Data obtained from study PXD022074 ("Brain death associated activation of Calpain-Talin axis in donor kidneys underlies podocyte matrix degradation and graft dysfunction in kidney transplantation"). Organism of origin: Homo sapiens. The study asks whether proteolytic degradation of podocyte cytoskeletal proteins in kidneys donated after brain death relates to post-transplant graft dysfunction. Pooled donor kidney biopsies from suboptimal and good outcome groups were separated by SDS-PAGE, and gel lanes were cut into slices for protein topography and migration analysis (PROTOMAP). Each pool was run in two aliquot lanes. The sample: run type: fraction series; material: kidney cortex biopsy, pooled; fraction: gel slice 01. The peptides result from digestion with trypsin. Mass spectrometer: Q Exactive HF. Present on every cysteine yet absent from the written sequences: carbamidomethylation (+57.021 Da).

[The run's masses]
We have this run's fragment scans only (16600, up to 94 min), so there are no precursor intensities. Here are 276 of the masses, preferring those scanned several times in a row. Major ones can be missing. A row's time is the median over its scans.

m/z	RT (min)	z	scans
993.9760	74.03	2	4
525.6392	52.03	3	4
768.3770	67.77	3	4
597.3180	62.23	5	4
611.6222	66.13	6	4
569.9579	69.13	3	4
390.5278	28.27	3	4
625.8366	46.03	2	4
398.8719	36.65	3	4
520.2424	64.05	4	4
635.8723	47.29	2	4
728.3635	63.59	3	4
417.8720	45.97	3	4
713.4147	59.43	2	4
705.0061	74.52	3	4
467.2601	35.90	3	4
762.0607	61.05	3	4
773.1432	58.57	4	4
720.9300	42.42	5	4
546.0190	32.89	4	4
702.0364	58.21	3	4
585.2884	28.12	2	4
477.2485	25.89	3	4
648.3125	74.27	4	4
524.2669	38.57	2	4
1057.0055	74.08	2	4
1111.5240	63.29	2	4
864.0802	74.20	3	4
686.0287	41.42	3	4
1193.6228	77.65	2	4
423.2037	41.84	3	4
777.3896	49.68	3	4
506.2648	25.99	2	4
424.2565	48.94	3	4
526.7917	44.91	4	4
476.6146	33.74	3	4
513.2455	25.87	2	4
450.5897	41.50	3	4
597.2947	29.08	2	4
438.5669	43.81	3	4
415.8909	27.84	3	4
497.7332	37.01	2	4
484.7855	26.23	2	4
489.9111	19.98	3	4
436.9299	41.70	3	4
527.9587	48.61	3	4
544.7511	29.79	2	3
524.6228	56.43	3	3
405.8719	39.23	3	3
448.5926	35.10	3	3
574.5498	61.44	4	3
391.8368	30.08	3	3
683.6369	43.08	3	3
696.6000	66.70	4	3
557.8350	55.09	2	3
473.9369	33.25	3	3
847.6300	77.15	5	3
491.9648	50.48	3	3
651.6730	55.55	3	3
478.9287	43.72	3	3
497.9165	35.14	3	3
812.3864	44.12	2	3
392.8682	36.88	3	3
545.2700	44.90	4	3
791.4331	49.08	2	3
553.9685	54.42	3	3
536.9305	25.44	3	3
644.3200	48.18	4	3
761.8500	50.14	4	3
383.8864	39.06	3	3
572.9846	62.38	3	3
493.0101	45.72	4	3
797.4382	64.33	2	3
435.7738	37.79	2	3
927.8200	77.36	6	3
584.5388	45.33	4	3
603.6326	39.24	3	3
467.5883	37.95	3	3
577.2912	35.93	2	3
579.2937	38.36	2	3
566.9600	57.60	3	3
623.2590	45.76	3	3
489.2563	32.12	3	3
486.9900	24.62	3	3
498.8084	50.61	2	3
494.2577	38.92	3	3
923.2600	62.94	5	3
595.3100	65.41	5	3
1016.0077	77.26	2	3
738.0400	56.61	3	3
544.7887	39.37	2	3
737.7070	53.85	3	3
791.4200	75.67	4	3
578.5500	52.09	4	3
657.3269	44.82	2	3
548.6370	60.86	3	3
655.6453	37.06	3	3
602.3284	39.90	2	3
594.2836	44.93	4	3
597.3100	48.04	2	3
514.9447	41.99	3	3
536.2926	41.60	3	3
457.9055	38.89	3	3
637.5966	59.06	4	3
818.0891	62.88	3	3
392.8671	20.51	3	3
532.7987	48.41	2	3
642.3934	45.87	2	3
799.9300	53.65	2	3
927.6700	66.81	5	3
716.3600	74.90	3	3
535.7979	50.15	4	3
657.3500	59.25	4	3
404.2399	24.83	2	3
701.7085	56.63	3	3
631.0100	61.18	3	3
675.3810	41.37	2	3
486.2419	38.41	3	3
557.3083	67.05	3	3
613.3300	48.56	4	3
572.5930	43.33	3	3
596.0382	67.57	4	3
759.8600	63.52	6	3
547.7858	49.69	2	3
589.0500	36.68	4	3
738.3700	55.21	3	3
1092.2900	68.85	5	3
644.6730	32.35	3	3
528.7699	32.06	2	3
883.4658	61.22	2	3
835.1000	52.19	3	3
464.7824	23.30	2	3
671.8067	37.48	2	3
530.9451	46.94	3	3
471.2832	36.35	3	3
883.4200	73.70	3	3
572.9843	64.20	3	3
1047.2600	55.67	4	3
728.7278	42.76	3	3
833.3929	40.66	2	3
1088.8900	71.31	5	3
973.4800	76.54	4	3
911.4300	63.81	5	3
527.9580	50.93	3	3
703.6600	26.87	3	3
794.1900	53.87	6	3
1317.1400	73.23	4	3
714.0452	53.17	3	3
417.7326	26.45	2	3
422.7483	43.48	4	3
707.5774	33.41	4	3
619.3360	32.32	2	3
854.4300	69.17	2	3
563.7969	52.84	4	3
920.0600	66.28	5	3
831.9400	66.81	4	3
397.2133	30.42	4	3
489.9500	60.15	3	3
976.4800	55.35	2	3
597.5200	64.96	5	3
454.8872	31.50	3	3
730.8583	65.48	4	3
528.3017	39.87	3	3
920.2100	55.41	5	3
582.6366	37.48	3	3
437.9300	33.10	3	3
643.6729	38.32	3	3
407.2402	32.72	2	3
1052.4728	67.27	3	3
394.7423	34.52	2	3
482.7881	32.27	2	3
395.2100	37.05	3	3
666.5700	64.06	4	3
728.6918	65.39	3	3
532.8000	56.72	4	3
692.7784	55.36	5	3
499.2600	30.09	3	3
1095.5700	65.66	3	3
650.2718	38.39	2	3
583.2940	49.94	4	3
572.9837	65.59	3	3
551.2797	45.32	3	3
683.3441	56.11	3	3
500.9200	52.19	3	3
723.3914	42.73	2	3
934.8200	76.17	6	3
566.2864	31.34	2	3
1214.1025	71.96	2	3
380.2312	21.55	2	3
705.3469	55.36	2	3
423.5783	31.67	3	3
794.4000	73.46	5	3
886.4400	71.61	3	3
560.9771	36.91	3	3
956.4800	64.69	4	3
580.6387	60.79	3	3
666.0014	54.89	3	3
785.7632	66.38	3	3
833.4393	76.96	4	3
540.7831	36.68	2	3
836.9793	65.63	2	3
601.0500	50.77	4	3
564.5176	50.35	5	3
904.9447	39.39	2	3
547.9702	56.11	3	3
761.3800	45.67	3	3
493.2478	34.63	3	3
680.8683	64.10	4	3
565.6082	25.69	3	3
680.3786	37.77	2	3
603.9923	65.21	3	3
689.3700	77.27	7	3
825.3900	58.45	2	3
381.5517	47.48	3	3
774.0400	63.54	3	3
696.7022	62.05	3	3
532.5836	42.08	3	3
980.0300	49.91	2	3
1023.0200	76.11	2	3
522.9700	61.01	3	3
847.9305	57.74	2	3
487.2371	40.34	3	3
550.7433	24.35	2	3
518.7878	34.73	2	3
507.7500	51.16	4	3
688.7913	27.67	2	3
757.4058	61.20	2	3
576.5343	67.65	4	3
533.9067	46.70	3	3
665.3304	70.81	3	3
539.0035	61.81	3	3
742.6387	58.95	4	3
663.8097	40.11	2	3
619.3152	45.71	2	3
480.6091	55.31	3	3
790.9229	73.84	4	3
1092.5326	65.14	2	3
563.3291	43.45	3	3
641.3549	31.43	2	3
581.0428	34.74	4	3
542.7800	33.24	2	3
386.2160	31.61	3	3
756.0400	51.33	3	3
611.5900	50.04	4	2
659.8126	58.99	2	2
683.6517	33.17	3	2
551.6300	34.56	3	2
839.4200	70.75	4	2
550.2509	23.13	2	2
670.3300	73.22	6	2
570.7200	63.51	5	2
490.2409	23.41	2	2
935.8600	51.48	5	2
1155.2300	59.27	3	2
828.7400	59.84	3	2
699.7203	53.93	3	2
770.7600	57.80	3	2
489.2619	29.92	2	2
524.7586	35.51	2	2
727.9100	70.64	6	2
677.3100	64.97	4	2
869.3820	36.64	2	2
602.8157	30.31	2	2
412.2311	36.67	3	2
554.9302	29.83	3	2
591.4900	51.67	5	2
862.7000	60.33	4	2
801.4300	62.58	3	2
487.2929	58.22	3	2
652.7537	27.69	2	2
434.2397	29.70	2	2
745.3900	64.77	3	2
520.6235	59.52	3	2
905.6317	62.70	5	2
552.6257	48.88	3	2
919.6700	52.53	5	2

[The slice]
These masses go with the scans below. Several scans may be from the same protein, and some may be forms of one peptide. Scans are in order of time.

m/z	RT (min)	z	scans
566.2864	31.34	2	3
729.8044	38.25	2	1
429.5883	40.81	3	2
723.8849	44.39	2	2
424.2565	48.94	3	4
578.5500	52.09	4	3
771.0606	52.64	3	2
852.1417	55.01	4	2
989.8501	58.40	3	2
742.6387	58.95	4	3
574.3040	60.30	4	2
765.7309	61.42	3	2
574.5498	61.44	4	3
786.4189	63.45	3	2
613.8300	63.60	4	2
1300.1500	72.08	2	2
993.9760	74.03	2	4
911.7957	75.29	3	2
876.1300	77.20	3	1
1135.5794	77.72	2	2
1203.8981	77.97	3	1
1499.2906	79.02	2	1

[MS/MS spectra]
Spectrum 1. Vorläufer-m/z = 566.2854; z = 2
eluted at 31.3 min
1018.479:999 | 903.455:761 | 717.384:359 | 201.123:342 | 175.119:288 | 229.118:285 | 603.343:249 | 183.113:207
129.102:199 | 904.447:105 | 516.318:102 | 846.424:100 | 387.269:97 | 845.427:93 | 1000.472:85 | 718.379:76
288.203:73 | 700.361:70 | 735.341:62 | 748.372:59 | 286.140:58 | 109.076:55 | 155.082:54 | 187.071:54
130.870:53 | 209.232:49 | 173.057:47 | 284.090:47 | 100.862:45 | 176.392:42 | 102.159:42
Matched peaks:
mz,ion
175.119,y1+
288.203,y2+
387.269,y3+
516.318,y4+
603.343,y5+
717.384,y6+
846.424,y7+
903.455,y8+
1018.479,y9+
229.118,b2+
286.140,b3+
700.361,y6-NH3+
1000.472,y9-H2O+
201.123,a2+
173.057,internal N[Deamidated]G
187.071,internal GE
Candidates, best first: {"IN[Deamidated]GENSEVIR": "99%"}
Protein: Low-density lipoprotein receptor-related protein 2 (LRP2, P98164)

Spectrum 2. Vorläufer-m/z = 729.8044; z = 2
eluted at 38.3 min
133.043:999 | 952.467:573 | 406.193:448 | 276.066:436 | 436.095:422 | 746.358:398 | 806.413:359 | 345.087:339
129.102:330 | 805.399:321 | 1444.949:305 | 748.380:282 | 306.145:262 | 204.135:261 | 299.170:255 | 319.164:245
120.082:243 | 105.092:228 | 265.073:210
Matched peaks:
mz,ion
204.135,y2+
319.164,y3+
406.193,y4+
748.380,y7+
805.399,y8+
952.467,y9+
276.066,b2+
436.095,b3+
129.102,y1-H2O+
133.043,a1+
306.145,internal FGT
120.082,F immonium
Candidates, best first: {"CDCAFGTLQSDGK": "99%"}
Protein: Low-density lipoprotein receptor-related protein 2 (LRP2, P98164)

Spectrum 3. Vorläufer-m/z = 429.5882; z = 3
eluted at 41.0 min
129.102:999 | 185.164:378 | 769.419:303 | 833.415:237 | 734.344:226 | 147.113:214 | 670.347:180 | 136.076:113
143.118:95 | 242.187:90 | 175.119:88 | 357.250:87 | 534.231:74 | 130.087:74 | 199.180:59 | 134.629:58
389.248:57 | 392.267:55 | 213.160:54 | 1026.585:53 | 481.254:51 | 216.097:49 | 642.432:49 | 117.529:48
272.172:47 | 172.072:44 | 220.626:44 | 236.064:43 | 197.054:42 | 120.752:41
Matched peaks:
mz,ion
175.119,y1+
272.172,y2+
534.231,y4+
734.344,y6+
833.415,y7+
481.254,y8++
213.160,b2+
670.347,y6-CH4SO+
769.419,y7-CH4SO+
185.164,a2+
Candidates, best first: {"VLLKVTVDM[Oxidation]PR": "99%"}
Protein: Low-density lipoprotein receptor-related protein 2 (LRP2, P98164)

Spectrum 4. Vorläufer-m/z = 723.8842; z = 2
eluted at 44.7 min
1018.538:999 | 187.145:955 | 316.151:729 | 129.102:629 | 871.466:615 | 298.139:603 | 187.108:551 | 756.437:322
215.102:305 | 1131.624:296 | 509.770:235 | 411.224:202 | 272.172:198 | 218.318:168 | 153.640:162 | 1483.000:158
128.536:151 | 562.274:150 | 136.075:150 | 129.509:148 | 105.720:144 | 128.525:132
Matched peaks:
mz,ion
272.172,y2+
756.437,y6+
871.466,y7+
1018.538,y8+
509.770,y8++
1131.624,y9+
215.102,b2+
316.151,b3+
298.139,b3-H2O+
411.224,b4-H2O+
187.108,a2+
Candidates, best first: {"DVTIFDKQVQ[Deamidated]PR": "60%", "DVTIFDKQ[Deamidated]VQPR": "40%"}
These differ only in where the modification sits.
Protein: Low-density lipoprotein receptor-related protein 2 (LRP2, P98164)

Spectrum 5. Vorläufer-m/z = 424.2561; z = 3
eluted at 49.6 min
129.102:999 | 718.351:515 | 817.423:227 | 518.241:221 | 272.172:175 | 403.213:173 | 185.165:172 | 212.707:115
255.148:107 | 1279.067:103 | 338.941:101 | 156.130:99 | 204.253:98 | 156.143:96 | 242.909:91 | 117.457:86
Compared with scan 3, this peptide measures about 16.00 Da lighter. The peaks in common include scan 3's y2+. Shifted by that mass: that scan's y4+ to 518.241, y6+ to 718.351, y7+ to 817.423.
Matched peaks:
mz,ion
272.172,y2+
403.213,y3+
518.241,y4+
718.351,y6+
817.423,y7+
255.148,y2-NH3+
185.165,a2+
Candidates, best first: {"VLLKVTVDMPR": "99%"}
Protein: Low-density lipoprotein receptor-related protein 2 (LRP2, P98164)

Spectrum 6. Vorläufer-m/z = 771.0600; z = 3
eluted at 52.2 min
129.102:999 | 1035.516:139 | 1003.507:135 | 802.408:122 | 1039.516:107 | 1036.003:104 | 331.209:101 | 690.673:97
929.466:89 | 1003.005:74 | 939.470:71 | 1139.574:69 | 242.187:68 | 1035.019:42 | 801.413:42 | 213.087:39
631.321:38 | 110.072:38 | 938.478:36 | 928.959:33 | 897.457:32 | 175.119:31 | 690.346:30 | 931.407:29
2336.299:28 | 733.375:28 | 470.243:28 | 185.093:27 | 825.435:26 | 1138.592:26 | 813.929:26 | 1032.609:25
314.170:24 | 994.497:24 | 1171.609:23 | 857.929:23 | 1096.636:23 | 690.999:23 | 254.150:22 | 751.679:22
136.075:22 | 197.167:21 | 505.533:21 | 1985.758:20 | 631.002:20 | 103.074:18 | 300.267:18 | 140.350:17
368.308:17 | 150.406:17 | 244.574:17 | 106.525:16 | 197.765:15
Matched peaks:
mz,ion
175.119,y1+
331.209,y3+
802.408,y8+
939.470,y9+
470.243,y9++
1139.574,y11+
813.929,y15++
929.466,y18++
1035.516,y20++
690.673,y20+++
733.375,y21+++
242.187,b2+
1003.507,y20-CH4SO++
110.072,H immonium
Candidates, best first: {"IKPDGSSLM[Oxidation]NIVTHGIGEN[Deamidated]GVR": "60%", "IKPDGSSLM[Oxidation]N[Deamidated]IVTHGIGENGVR": "20%"}
These differ only in where the modification sits.
Protein: Low-density lipoprotein receptor-related protein 2 (LRP2, P98164), if the peptide is right

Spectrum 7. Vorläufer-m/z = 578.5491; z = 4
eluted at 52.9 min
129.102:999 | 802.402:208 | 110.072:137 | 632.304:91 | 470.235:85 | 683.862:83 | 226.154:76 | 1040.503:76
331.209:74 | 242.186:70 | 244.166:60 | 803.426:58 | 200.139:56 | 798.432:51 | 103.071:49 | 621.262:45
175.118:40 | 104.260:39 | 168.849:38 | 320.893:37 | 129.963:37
Matched peaks:
mz,ion
175.118,y1+
331.209,y3+
632.304,y6+
802.402,y8+
470.235,y9++
1040.503,y10+
683.862,y13++
242.186,b2+
798.432,b8+
110.072,H immonium
Candidates, best first: {"IKPDGSSLM[Oxidation]NIVTHGIGEN[Deamidated]GVR": "80%", "IKP[Oxidation]DGSSLMNIVTHGIGEN[Deamidated]GVR": "5%"}
These differ only in where the modification sits.
Protein: Low-density lipoprotein receptor-related protein 2 (LRP2, P98164)

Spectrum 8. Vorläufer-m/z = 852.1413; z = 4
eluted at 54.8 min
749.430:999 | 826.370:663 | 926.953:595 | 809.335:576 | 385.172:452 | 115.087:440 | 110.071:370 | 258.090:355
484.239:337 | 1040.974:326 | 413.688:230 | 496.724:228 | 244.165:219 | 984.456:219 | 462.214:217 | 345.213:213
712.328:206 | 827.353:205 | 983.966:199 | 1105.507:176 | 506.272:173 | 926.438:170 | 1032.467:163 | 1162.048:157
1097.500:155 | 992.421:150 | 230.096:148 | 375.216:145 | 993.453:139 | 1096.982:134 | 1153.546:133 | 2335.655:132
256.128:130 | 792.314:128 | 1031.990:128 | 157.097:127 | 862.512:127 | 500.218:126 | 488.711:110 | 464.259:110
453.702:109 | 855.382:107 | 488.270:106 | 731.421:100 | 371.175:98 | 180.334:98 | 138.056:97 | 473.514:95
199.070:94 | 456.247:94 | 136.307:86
Matched peaks:
mz,ion
244.165,y2+
345.213,y3+
749.430,y7+
375.216,y7++
862.512,y8+
983.966,y18++
1040.974,y19++
1105.507,y20++
1162.048,y21++
256.128,b3+
385.172,b4+
484.239,b5+
712.328,b7+
826.370,b8+
464.259,y4-H2O+
731.421,y7-H2O+
1031.990,y19-H2O++
1032.467,y19-NH3++
1096.982,y20-NH3++
1153.546,y21-NH3++
809.335,b8-NH3+
157.097,a2+
456.247,a5+
230.096,internal PC-CO
258.090,internal PC
371.175,internal PCL
500.218,internal PCLE
506.272,internal PGLHT
110.071,H immonium
Candidates, best first: {"SPAEVNNNPCLENN[Deamidated]GGCSHLCFALPGLHTPK": "70%"}
Protein: Low-density lipoprotein receptor-related protein 2 (LRP2, P98164), if the peptide is right

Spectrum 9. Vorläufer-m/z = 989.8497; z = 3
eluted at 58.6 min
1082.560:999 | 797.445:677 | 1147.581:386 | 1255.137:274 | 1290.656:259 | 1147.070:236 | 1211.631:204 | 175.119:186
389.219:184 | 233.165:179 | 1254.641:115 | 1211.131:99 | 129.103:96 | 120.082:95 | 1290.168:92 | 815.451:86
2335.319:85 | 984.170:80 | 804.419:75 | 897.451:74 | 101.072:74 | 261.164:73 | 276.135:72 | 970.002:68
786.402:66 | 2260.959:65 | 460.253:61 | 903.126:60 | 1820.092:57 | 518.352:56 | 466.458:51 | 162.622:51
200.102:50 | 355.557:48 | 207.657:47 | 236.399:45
Matched peaks:
mz,ion
175.119,y1+
815.451,y6+
797.445,y13++
1082.560,y18++
1147.070,y19++
1211.131,y20++
1254.641,y21++
1290.168,y22++
903.126,y23+++
261.164,b2+
389.219,b3+
460.253,b4+
804.419,b7+
786.402,b7-H2O+
233.165,a2+
984.170,parent-NH3+++
200.102,internal QA
276.135,internal FQ
101.072,Q immonium
120.082,F immonium
1147.581,y19++ isotope
1211.631,y20++ isotope
1255.137,y21++ isotope
Candidates, best first: {"IFQASKEPENTEPPTVIRDNINWLR": "90%"}
Protein: Low-density lipoprotein receptor-related protein 2 (LRP2, P98164)

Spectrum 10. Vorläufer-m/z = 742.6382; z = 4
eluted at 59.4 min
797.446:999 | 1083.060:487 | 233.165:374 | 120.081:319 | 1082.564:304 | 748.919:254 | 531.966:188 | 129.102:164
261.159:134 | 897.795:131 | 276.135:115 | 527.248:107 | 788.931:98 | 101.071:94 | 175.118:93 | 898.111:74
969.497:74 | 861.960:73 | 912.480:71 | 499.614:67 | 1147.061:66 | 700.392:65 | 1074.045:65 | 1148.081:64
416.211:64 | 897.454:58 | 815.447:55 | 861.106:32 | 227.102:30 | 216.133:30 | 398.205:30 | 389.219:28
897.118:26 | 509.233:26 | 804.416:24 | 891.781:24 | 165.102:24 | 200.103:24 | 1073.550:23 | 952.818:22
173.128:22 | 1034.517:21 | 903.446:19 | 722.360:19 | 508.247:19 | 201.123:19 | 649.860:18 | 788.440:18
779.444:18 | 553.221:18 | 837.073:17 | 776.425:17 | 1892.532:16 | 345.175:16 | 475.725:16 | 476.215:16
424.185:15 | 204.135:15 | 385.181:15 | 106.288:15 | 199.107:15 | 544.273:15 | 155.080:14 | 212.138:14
Same neutral mass as scan 9, in a different charge state. Recurring here: that scan's b2+, b3+, b7+, y1+, y6+, y13++, y18++ and y19++.
Matched peaks:
mz,ion
175.118,y1+
815.447,y6+
649.860,y10++
700.392,y11++
748.919,y12++
499.614,y12+++
797.446,y13++
531.966,y13+++
861.960,y14++
912.480,y15++
969.497,y16++
1082.564,y18++
1147.061,y19++
261.159,b2+
389.219,b3+
804.416,b7+
788.440,y13-H2O++
788.931,y13-NH3++
1073.550,y18-H2O++
1074.045,y18-NH3++
233.165,a2+
776.425,a7+
173.128,internal TV-CO
199.107,internal PT
200.103,internal QA
201.123,internal TV
216.133,internal SK
227.102,internal EP
276.135,internal FQ
345.175,internal SKE
416.211,internal ASKE
101.071,Q immonium
120.081,F immonium
1083.060,y18++ isotope
Candidates, best first: {"IFQASKEPENTEPPTVIRDNINWLR": "99%"}
Protein: Low-density lipoprotein receptor-related protein 2 (LRP2, P98164)

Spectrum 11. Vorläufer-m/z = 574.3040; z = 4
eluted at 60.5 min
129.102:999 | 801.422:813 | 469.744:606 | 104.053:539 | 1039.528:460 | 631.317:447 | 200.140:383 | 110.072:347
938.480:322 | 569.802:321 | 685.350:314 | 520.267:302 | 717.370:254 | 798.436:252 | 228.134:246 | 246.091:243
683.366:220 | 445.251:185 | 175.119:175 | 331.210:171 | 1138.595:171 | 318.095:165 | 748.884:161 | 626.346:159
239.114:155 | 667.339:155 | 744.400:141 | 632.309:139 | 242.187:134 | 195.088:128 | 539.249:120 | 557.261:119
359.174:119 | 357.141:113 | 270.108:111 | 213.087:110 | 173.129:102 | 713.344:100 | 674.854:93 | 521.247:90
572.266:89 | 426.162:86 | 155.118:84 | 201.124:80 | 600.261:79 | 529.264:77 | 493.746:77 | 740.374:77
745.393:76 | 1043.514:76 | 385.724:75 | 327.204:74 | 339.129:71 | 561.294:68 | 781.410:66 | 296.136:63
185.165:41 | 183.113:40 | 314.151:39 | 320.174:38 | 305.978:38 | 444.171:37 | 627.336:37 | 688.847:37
Matched peaks:
mz,ion
175.119,y1+
331.210,y3+
445.251,y4+
631.317,y6+
744.400,y7+
801.422,y8+
938.480,y9+
469.744,y9++
1039.528,y10+
520.267,y10++
1138.595,y11+
569.802,y11++
626.346,y12++
683.366,y13++
748.884,y14++
242.187,b2+
685.350,b7+
798.436,b8+
1043.514,b10+
561.294,y11-NH3++
674.854,y13-NH3++
740.374,y14-NH3++
667.339,b7-H2O+
781.410,b8-NH3+
173.129,internal SL-CO
183.113,internal SL-H2O
195.088,internal HG
200.140,internal NI-CO
201.124,internal SL
213.087,internal PD
228.134,internal NI
239.114,internal TH
246.091,internal MN
270.108,internal PDG
296.136,internal THG
327.204,internal NIV
357.141,internal PDGS
359.174,internal LMN
444.171,internal PDGSS
104.053,M immonium
110.072,H immonium
Candidates, best first: {"IKPDGSSLMNIVTHGIGENGVR": "99%"}
Protein: Low-density lipoprotein receptor-related protein 2 (LRP2, P98164)

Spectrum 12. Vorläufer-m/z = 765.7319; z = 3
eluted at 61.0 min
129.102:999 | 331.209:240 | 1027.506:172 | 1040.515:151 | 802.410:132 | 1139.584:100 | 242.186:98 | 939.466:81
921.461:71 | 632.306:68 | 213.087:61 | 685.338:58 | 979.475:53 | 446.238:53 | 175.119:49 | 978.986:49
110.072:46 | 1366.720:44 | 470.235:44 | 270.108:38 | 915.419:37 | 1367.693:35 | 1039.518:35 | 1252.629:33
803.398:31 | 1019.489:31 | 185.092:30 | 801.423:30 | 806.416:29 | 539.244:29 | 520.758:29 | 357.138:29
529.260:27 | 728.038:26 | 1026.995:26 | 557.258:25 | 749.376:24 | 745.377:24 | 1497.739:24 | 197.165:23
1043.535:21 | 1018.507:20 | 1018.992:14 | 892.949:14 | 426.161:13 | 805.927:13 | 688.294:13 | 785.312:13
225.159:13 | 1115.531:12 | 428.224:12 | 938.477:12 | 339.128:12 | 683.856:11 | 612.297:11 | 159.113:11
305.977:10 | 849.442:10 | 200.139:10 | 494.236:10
Relative to scan 11, the neutral mass is about 0.99 Da heavier. The peaks in common include scan 11's b2+, b10+, y1+ and y3+. Shifted by that mass: scan 11's y4+ to 446.238, y6+ to 632.306, y7+ to 745.377, y8+ to 802.410, y9+ to 939.466.
Matched peaks:
mz,ion
175.119,y1+
331.209,y3+
446.238,y4+
632.306,y6+
745.377,y7+
802.410,y8+
939.466,y9+
470.235,y9++
1040.515,y10+
520.758,y10++
1139.584,y11+
1366.720,y13+
683.856,y13++
1497.739,y14+
749.376,y14++
805.927,y15++
849.442,y16++
892.949,y17++
921.461,y18++
978.986,y19++
1027.506,y20++
685.338,y20+++
728.038,y21+++
242.186,b2+
1043.535,b10+
428.224,y4-H2O+
557.258,y5-H2O+
1018.507,y20-H2O++
1018.992,y20-NH3++
225.159,b2-NH3+
185.092,internal PD-CO
213.087,internal PD
270.108,internal PDG
357.138,internal PDGS
110.072,H immonium
1019.489,y20-NH3++ isotope
Candidates, best first: {"IKPDGSSLMNIVTHGIGEN[Deamidated]GVR": "98%"}
Protein: Low-density lipoprotein receptor-related protein 2 (LRP2, P98164)

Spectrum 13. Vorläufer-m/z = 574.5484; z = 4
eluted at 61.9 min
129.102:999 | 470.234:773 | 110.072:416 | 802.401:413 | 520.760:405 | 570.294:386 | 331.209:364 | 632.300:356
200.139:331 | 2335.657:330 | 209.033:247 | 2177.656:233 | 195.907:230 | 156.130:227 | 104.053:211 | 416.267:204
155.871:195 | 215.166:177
Same neutral mass as scan 12, at another charge. Shared peaks include that scan's y3+, y6+, y8+, y9++ and y10++.
Matched peaks:
mz,ion
331.209,y3+
632.300,y6+
802.401,y8+
470.234,y9++
520.760,y10++
570.294,y11++
104.053,M immonium
110.072,H immonium
Candidates, best first: {"IKPDGSSLMNIVTHGIGEN[Deamidated]GVR": "90%"}
Protein: Low-density lipoprotein receptor-related protein 2 (LRP2, P98164)

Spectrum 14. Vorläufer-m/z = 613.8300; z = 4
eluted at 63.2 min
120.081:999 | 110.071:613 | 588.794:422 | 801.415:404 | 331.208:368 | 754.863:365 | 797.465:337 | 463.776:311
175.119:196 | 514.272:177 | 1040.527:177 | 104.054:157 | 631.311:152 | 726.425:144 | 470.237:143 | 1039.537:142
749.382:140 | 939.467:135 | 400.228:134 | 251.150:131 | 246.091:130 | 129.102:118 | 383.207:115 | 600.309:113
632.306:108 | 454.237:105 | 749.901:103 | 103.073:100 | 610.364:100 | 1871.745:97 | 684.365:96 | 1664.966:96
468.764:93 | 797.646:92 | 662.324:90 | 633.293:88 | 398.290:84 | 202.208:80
Matched peaks:
mz,ion
175.119,y1+
331.208,y3+
631.311,y6+
801.415,y8+
1039.537,y10+
398.290,b3+
610.364,b5+
600.309,b11++
468.764,b9-H2O++
104.054,M immonium
110.071,H immonium
Candidates, best first: {"RIKPDGSSLMNIVTHGIGENGVR picked at isotope +2": "60%", "RIKPDGSSLMNIVTHGIGEN[Deamidated]GVR picked at isotope +1": "25%", "RIKPDGSSLMN[Deamidated]IVTHGIGENGVR picked at isotope +1": "5%"}
Either deamidation, or the instrument picked a heavier isotope.
Protein: Low-density lipoprotein receptor-related protein 2 (LRP2, P98164)

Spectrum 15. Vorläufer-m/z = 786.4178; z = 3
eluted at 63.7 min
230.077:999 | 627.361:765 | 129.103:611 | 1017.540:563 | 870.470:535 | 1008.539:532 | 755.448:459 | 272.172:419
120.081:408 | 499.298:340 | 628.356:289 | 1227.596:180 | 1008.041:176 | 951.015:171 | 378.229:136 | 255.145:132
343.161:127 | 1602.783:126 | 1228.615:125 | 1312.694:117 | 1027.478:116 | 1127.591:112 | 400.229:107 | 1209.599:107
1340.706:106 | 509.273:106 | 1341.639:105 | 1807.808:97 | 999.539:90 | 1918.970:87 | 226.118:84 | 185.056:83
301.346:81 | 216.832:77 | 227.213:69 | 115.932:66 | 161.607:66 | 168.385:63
Matched peaks:
mz,ion
272.172,y2+
400.229,y3+
499.298,y4+
627.361,y5+
755.448,y6+
378.229,y6++
870.470,y7+
1017.540,y8+
509.273,y8++
951.015,y15++
1008.041,y16++
230.077,b2+
343.161,b3+
1027.478,b8+
1227.596,b10+
1340.706,b11+
1602.783,b13+
255.145,y2-NH3+
999.539,y8-H2O+
1209.599,b10-H2O+
1312.694,a11+
226.118,internal QP
120.081,F immonium
Candidates, best first: {"DNINWLRDVTIFDKQVQPR": "99%"}
Protein: Low-density lipoprotein receptor-related protein 2 (LRP2, P98164)

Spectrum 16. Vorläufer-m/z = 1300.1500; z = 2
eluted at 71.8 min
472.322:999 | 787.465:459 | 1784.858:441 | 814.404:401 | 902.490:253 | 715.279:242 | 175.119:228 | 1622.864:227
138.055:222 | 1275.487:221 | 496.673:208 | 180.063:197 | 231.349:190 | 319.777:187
Matched peaks:
mz,ion
175.119,y1+
472.322,y4+
787.465,y7+
902.490,y8+
814.404,b8+
Candidates, best first: {"GLAVDRSDGYVYWVDDSLDIIAR picked at isotope +1": "60%"}
Protein: Low-density lipoprotein receptor-related protein 2 (LRP2, P98164), if the peptide is right

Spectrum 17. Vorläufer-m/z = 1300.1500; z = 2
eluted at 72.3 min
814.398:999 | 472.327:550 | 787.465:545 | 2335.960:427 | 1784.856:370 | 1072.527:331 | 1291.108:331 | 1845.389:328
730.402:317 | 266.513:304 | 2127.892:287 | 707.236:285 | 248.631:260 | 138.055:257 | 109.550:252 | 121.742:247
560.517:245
Matched peaks:
mz,ion
472.327,y4+
787.465,y7+
1784.856,y15+
814.398,b8+
1291.108,parent-NH3++
Candidates, best first: {"GLAVDRSDGYVYWVDDSLDIIAR picked at isotope +1": "60%"}
Protein: Low-density lipoprotein receptor-related protein 2 (LRP2, P98164), if the peptide is right

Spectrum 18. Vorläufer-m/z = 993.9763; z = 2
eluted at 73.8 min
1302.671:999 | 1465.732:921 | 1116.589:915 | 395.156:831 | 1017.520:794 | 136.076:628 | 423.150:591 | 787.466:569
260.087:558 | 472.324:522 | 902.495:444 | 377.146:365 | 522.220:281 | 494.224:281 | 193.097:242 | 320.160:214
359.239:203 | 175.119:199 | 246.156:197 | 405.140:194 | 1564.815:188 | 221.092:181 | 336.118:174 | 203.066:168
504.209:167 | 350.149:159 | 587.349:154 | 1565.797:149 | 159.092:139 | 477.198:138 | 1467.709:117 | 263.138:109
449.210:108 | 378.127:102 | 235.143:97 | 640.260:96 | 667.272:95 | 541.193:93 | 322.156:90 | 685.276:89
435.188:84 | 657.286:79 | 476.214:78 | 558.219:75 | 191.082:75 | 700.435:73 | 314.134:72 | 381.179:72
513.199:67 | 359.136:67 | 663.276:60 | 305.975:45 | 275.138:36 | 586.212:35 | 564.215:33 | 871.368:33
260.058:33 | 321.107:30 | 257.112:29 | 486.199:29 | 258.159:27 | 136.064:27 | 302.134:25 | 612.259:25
Matched peaks:
mz,ion
175.119,y1+
246.156,y2+
359.239,y3+
472.324,y4+
587.349,y5+
700.435,y6+
787.466,y7+
902.495,y8+
1017.520,y9+
1116.589,y10+
1302.671,y11+
1465.732,y12+
203.066,b2+
260.087,b3+
423.150,b4+
522.220,b5+
685.276,b6+
871.368,b7+
405.140,b4-H2O+
504.209,b5-H2O+
667.272,b6-H2O+
395.156,a4+
494.224,a5+
657.286,a6+
193.097,internal GY-CO
221.092,internal GY
235.143,internal YV-CO
263.138,internal YV
320.160,internal GYV
322.156,internal YW-CO
336.118,internal DGY
350.149,internal YW
435.188,internal DGYV
136.076,Y immonium
159.092,W immonium
Candidates, best first: {"SDGYVYWVDDSLDIIAR": "99%"}
Protein: Low-density lipoprotein receptor-related protein 2 (LRP2, P98164)

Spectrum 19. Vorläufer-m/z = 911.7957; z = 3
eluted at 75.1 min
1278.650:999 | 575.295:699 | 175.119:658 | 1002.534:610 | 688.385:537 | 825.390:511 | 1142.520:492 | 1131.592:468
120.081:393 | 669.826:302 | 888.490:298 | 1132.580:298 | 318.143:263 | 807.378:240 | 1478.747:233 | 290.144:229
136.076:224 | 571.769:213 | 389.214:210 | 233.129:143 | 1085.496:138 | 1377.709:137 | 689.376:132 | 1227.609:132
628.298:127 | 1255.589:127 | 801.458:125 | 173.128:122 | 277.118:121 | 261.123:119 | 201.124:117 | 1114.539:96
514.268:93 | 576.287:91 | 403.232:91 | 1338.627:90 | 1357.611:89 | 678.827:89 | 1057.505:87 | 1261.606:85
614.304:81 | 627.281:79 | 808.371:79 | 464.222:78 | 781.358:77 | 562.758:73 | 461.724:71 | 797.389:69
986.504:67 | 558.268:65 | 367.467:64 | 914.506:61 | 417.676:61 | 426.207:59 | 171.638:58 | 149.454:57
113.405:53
Matched peaks:
mz,ion
175.119,y1+
290.144,y2+
389.214,y3+
575.295,y4+
688.385,y5+
801.458,y6+
888.490,y7+
1002.534,y8+
1131.592,y9+
1278.650,y10+
1377.709,y11+
1478.747,y12+
464.222,b4+
627.281,b5+
825.390,b7+
461.724,b8++
1085.496,b9+
1142.520,b10+
571.769,b10++
1255.589,b11+
628.298,b11++
678.827,b12++
558.268,y4-NH3+
1114.539,y9-NH3+
1261.606,y10-NH3+
807.378,b7-H2O+
808.371,b7-NH3+
562.758,b10-H2O++
1338.627,b12-H2O+
669.826,b12-H2O++
797.389,a7+
1057.505,a9+
1227.609,a11+
173.128,internal TV-CO
201.124,internal TV
233.129,internal YP-CO
261.123,internal YP
277.118,internal FE
318.143,internal PYG
120.081,F immonium
136.076,Y immonium
Candidates, best first: {"YGSRYPTPYGITVFENSIIWVDR": "99%"}
Protein: Low-density lipoprotein receptor-related protein 2 (LRP2, P98164)

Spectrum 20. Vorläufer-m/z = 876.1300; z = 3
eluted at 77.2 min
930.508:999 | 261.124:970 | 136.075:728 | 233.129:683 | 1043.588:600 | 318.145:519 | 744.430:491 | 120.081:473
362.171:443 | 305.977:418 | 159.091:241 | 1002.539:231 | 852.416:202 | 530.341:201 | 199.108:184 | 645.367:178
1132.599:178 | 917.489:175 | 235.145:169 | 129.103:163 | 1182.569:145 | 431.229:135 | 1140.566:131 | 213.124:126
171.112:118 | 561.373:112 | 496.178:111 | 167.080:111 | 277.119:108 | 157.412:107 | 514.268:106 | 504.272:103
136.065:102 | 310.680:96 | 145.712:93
Matched peaks:
mz,ion
530.341,y4+
645.367,y5+
744.430,y6+
930.508,y7+
1043.588,y8+
917.489,y15++
1002.539,y17++
1132.599,y19++
261.124,b2+
362.171,b3+
129.103,y1-H2O+
233.129,a2+
171.112,internal GI
199.108,internal PT
318.145,internal PYG
431.229,internal PYGI
120.081,F immonium
136.075,Y immonium
159.091,W immonium
Candidates, best first: {"YPTPYGITVFENSIIWVDRNLK picked at isotope +1": "90%"}
Protein: Low-density lipoprotein receptor-related protein 2 (LRP2, P98164)

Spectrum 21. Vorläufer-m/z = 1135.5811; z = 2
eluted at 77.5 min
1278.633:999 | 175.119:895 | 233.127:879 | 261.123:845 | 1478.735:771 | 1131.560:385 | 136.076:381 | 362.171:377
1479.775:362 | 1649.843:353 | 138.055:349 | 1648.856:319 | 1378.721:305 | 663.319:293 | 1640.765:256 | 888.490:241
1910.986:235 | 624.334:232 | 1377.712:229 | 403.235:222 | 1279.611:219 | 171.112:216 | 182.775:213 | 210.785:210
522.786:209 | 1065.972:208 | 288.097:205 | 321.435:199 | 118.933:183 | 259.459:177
Relative to scan 19, the neutral mass is about 463.22 Da lighter. Recurring here: that scan's y1+, y7+, y10+, y11+ and y12+. Shifted by that mass: scan 19's b7+ to 362.171 (b3+ here).
Matched peaks:
mz,ion
175.119,y1+
888.490,y7+
1131.560,y9+
1278.633,y10+
1377.712,y11+
1478.735,y12+
1648.856,y14+
261.123,b2+
362.171,b3+
233.127,a2+
171.112,internal GI
136.076,Y immonium
1378.721,y11+ isotope
Candidates, best first: {"YPTPYGITVFENSIIWVDR": "99%"}
Protein: Low-density lipoprotein receptor-related protein 2 (LRP2, P98164)

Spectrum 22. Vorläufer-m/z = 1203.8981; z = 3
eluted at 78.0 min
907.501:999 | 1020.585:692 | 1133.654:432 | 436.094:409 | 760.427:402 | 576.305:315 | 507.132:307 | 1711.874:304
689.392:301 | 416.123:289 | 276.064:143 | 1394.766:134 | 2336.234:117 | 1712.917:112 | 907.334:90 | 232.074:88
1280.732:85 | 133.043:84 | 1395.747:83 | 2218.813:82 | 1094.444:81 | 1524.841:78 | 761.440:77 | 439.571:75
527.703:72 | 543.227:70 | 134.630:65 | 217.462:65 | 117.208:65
Matched peaks:
mz,ion
576.305,y5+
689.392,y6+
760.427,y7+
907.501,y8+
1020.585,y9+
1133.654,y10+
1280.732,y11+
1394.766,y12+
1711.874,y15+
276.064,b2+
436.094,b3+
507.132,b4+
907.334,b8-H2O+
133.043,a1+
232.074,internal CA
Candidates, best first: {"CDCAFGTLQSDGKNCAISTENFLIFALSNSLR": "90%"}
Protein: Low-density lipoprotein receptor-related protein 2 (LRP2, P98164)

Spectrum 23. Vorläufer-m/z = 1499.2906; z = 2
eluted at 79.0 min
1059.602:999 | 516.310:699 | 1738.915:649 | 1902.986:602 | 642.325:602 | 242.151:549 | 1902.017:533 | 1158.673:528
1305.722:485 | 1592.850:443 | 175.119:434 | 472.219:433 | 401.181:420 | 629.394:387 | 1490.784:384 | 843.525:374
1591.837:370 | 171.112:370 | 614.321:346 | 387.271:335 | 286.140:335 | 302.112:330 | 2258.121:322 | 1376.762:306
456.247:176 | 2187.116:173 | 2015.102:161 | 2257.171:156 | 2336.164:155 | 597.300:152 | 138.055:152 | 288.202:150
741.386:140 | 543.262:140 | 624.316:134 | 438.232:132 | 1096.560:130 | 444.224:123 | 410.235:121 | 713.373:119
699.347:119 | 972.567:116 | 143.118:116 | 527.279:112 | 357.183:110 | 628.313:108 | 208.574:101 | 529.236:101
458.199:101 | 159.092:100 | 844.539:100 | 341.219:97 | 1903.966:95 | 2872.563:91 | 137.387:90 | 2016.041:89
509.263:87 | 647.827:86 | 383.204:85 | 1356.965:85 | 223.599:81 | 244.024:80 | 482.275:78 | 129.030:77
Matched peaks:
mz,ion
175.119,y1+
288.202,y2+
387.271,y3+
516.310,y4+
629.394,y5+
843.525,y7+
972.567,y8+
1059.602,y9+
1158.673,y10+
1305.722,y11+
1376.762,y12+
1738.915,y15+
1902.017,y16+
2015.102,y17+
2257.171,y20+
171.112,b2+
242.151,b3+
341.219,b4+
456.247,b5+
642.325,b6+
741.386,b7+
1096.560,b11+
438.232,b5-H2O+
624.316,b6-H2O+
143.118,a2+
1490.784,parent-NH3++
286.140,internal AVD
302.112,internal DW
401.181,internal VDW
472.219,internal AVDW
159.092,W immonium
Candidates, best first: {"GIAVDWVAGNLYFTNAFVSETLIEVLR": "99%"}
Protein: Low-density lipoprotein receptor-related protein 2 (LRP2, P98164)

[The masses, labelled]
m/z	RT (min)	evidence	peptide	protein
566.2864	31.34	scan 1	IN[Deamidated]GENSEVIR	LRP2
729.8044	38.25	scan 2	CDCAFGTLQSDGK	LRP2
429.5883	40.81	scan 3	VLLKVTVDM[Oxidation]PR	LRP2
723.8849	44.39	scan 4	DVTIFDKQVQ[Deamidated]PR (site uncertain)	LRP2
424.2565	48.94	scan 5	VLLKVTVDMPR	LRP2
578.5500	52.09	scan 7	IKPDGSSLM[Oxidation]NIVTHGIGEN[Deamidated]GVR (site uncertain)	LRP2
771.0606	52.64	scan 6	IKPDGSSLM[Oxidation]NIVTHGIGEN[Deamidated]GVR (uncertain)	LRP2, if the peptide is right
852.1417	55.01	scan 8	SPAEVNNNPCLENN[Deamidated]GGCSHLCFALPGLHTPK (uncertain)	LRP2, if the peptide is right
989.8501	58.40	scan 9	IFQASKEPENTEPPTVIRDNINWLR	LRP2
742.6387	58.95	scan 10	IFQASKEPENTEPPTVIRDNINWLR	LRP2
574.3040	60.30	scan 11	IKPDGSSLMNIVTHGIGENGVR	LRP2
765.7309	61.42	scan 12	IKPDGSSLMNIVTHGIGEN[Deamidated]GVR	LRP2
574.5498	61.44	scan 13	IKPDGSSLMNIVTHGIGEN[Deamidated]GVR	LRP2
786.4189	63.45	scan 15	DNINWLRDVTIFDKQVQPR	LRP2
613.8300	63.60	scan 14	RIKPDGSSLMNIVTHGIGENGVR picked at isotope +2 (uncertain)	LRP2
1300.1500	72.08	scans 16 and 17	GLAVDRSDGYVYWVDDSLDIIAR picked at isotope +1 (uncertain)	LRP2, if the peptide is right
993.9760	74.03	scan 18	SDGYVYWVDDSLDIIAR	LRP2
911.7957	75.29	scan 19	YGSRYPTPYGITVFENSIIWVDR	LRP2
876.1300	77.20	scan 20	YPTPYGITVFENSIIWVDRNLK picked at isotope +1	LRP2
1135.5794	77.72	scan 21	YPTPYGITVFENSIIWVDR	LRP2
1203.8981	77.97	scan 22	CDCAFGTLQSDGKNCAISTENFLIFALSNSLR	LRP2
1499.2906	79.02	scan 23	GIAVDWVAGNLYFTNAFVSETLIEVLR	LRP2

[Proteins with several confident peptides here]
- Scans 1, 2, 3, 4, 5, 7, 9, 10, 11, 12, 13, 14, 15, 18, 19, 20, 21, 22 and 23: 14 peptides of Low-density lipoprotein receptor-related protein 2 (LRP2, P98164). These scans cover residues 2126-2175, 2183-2193, 2244-2260, 2263-2298, 2300-2336 and 2368-2399 of its 4655 residues. Scans 6, 8, 16 and 17 may belong here too.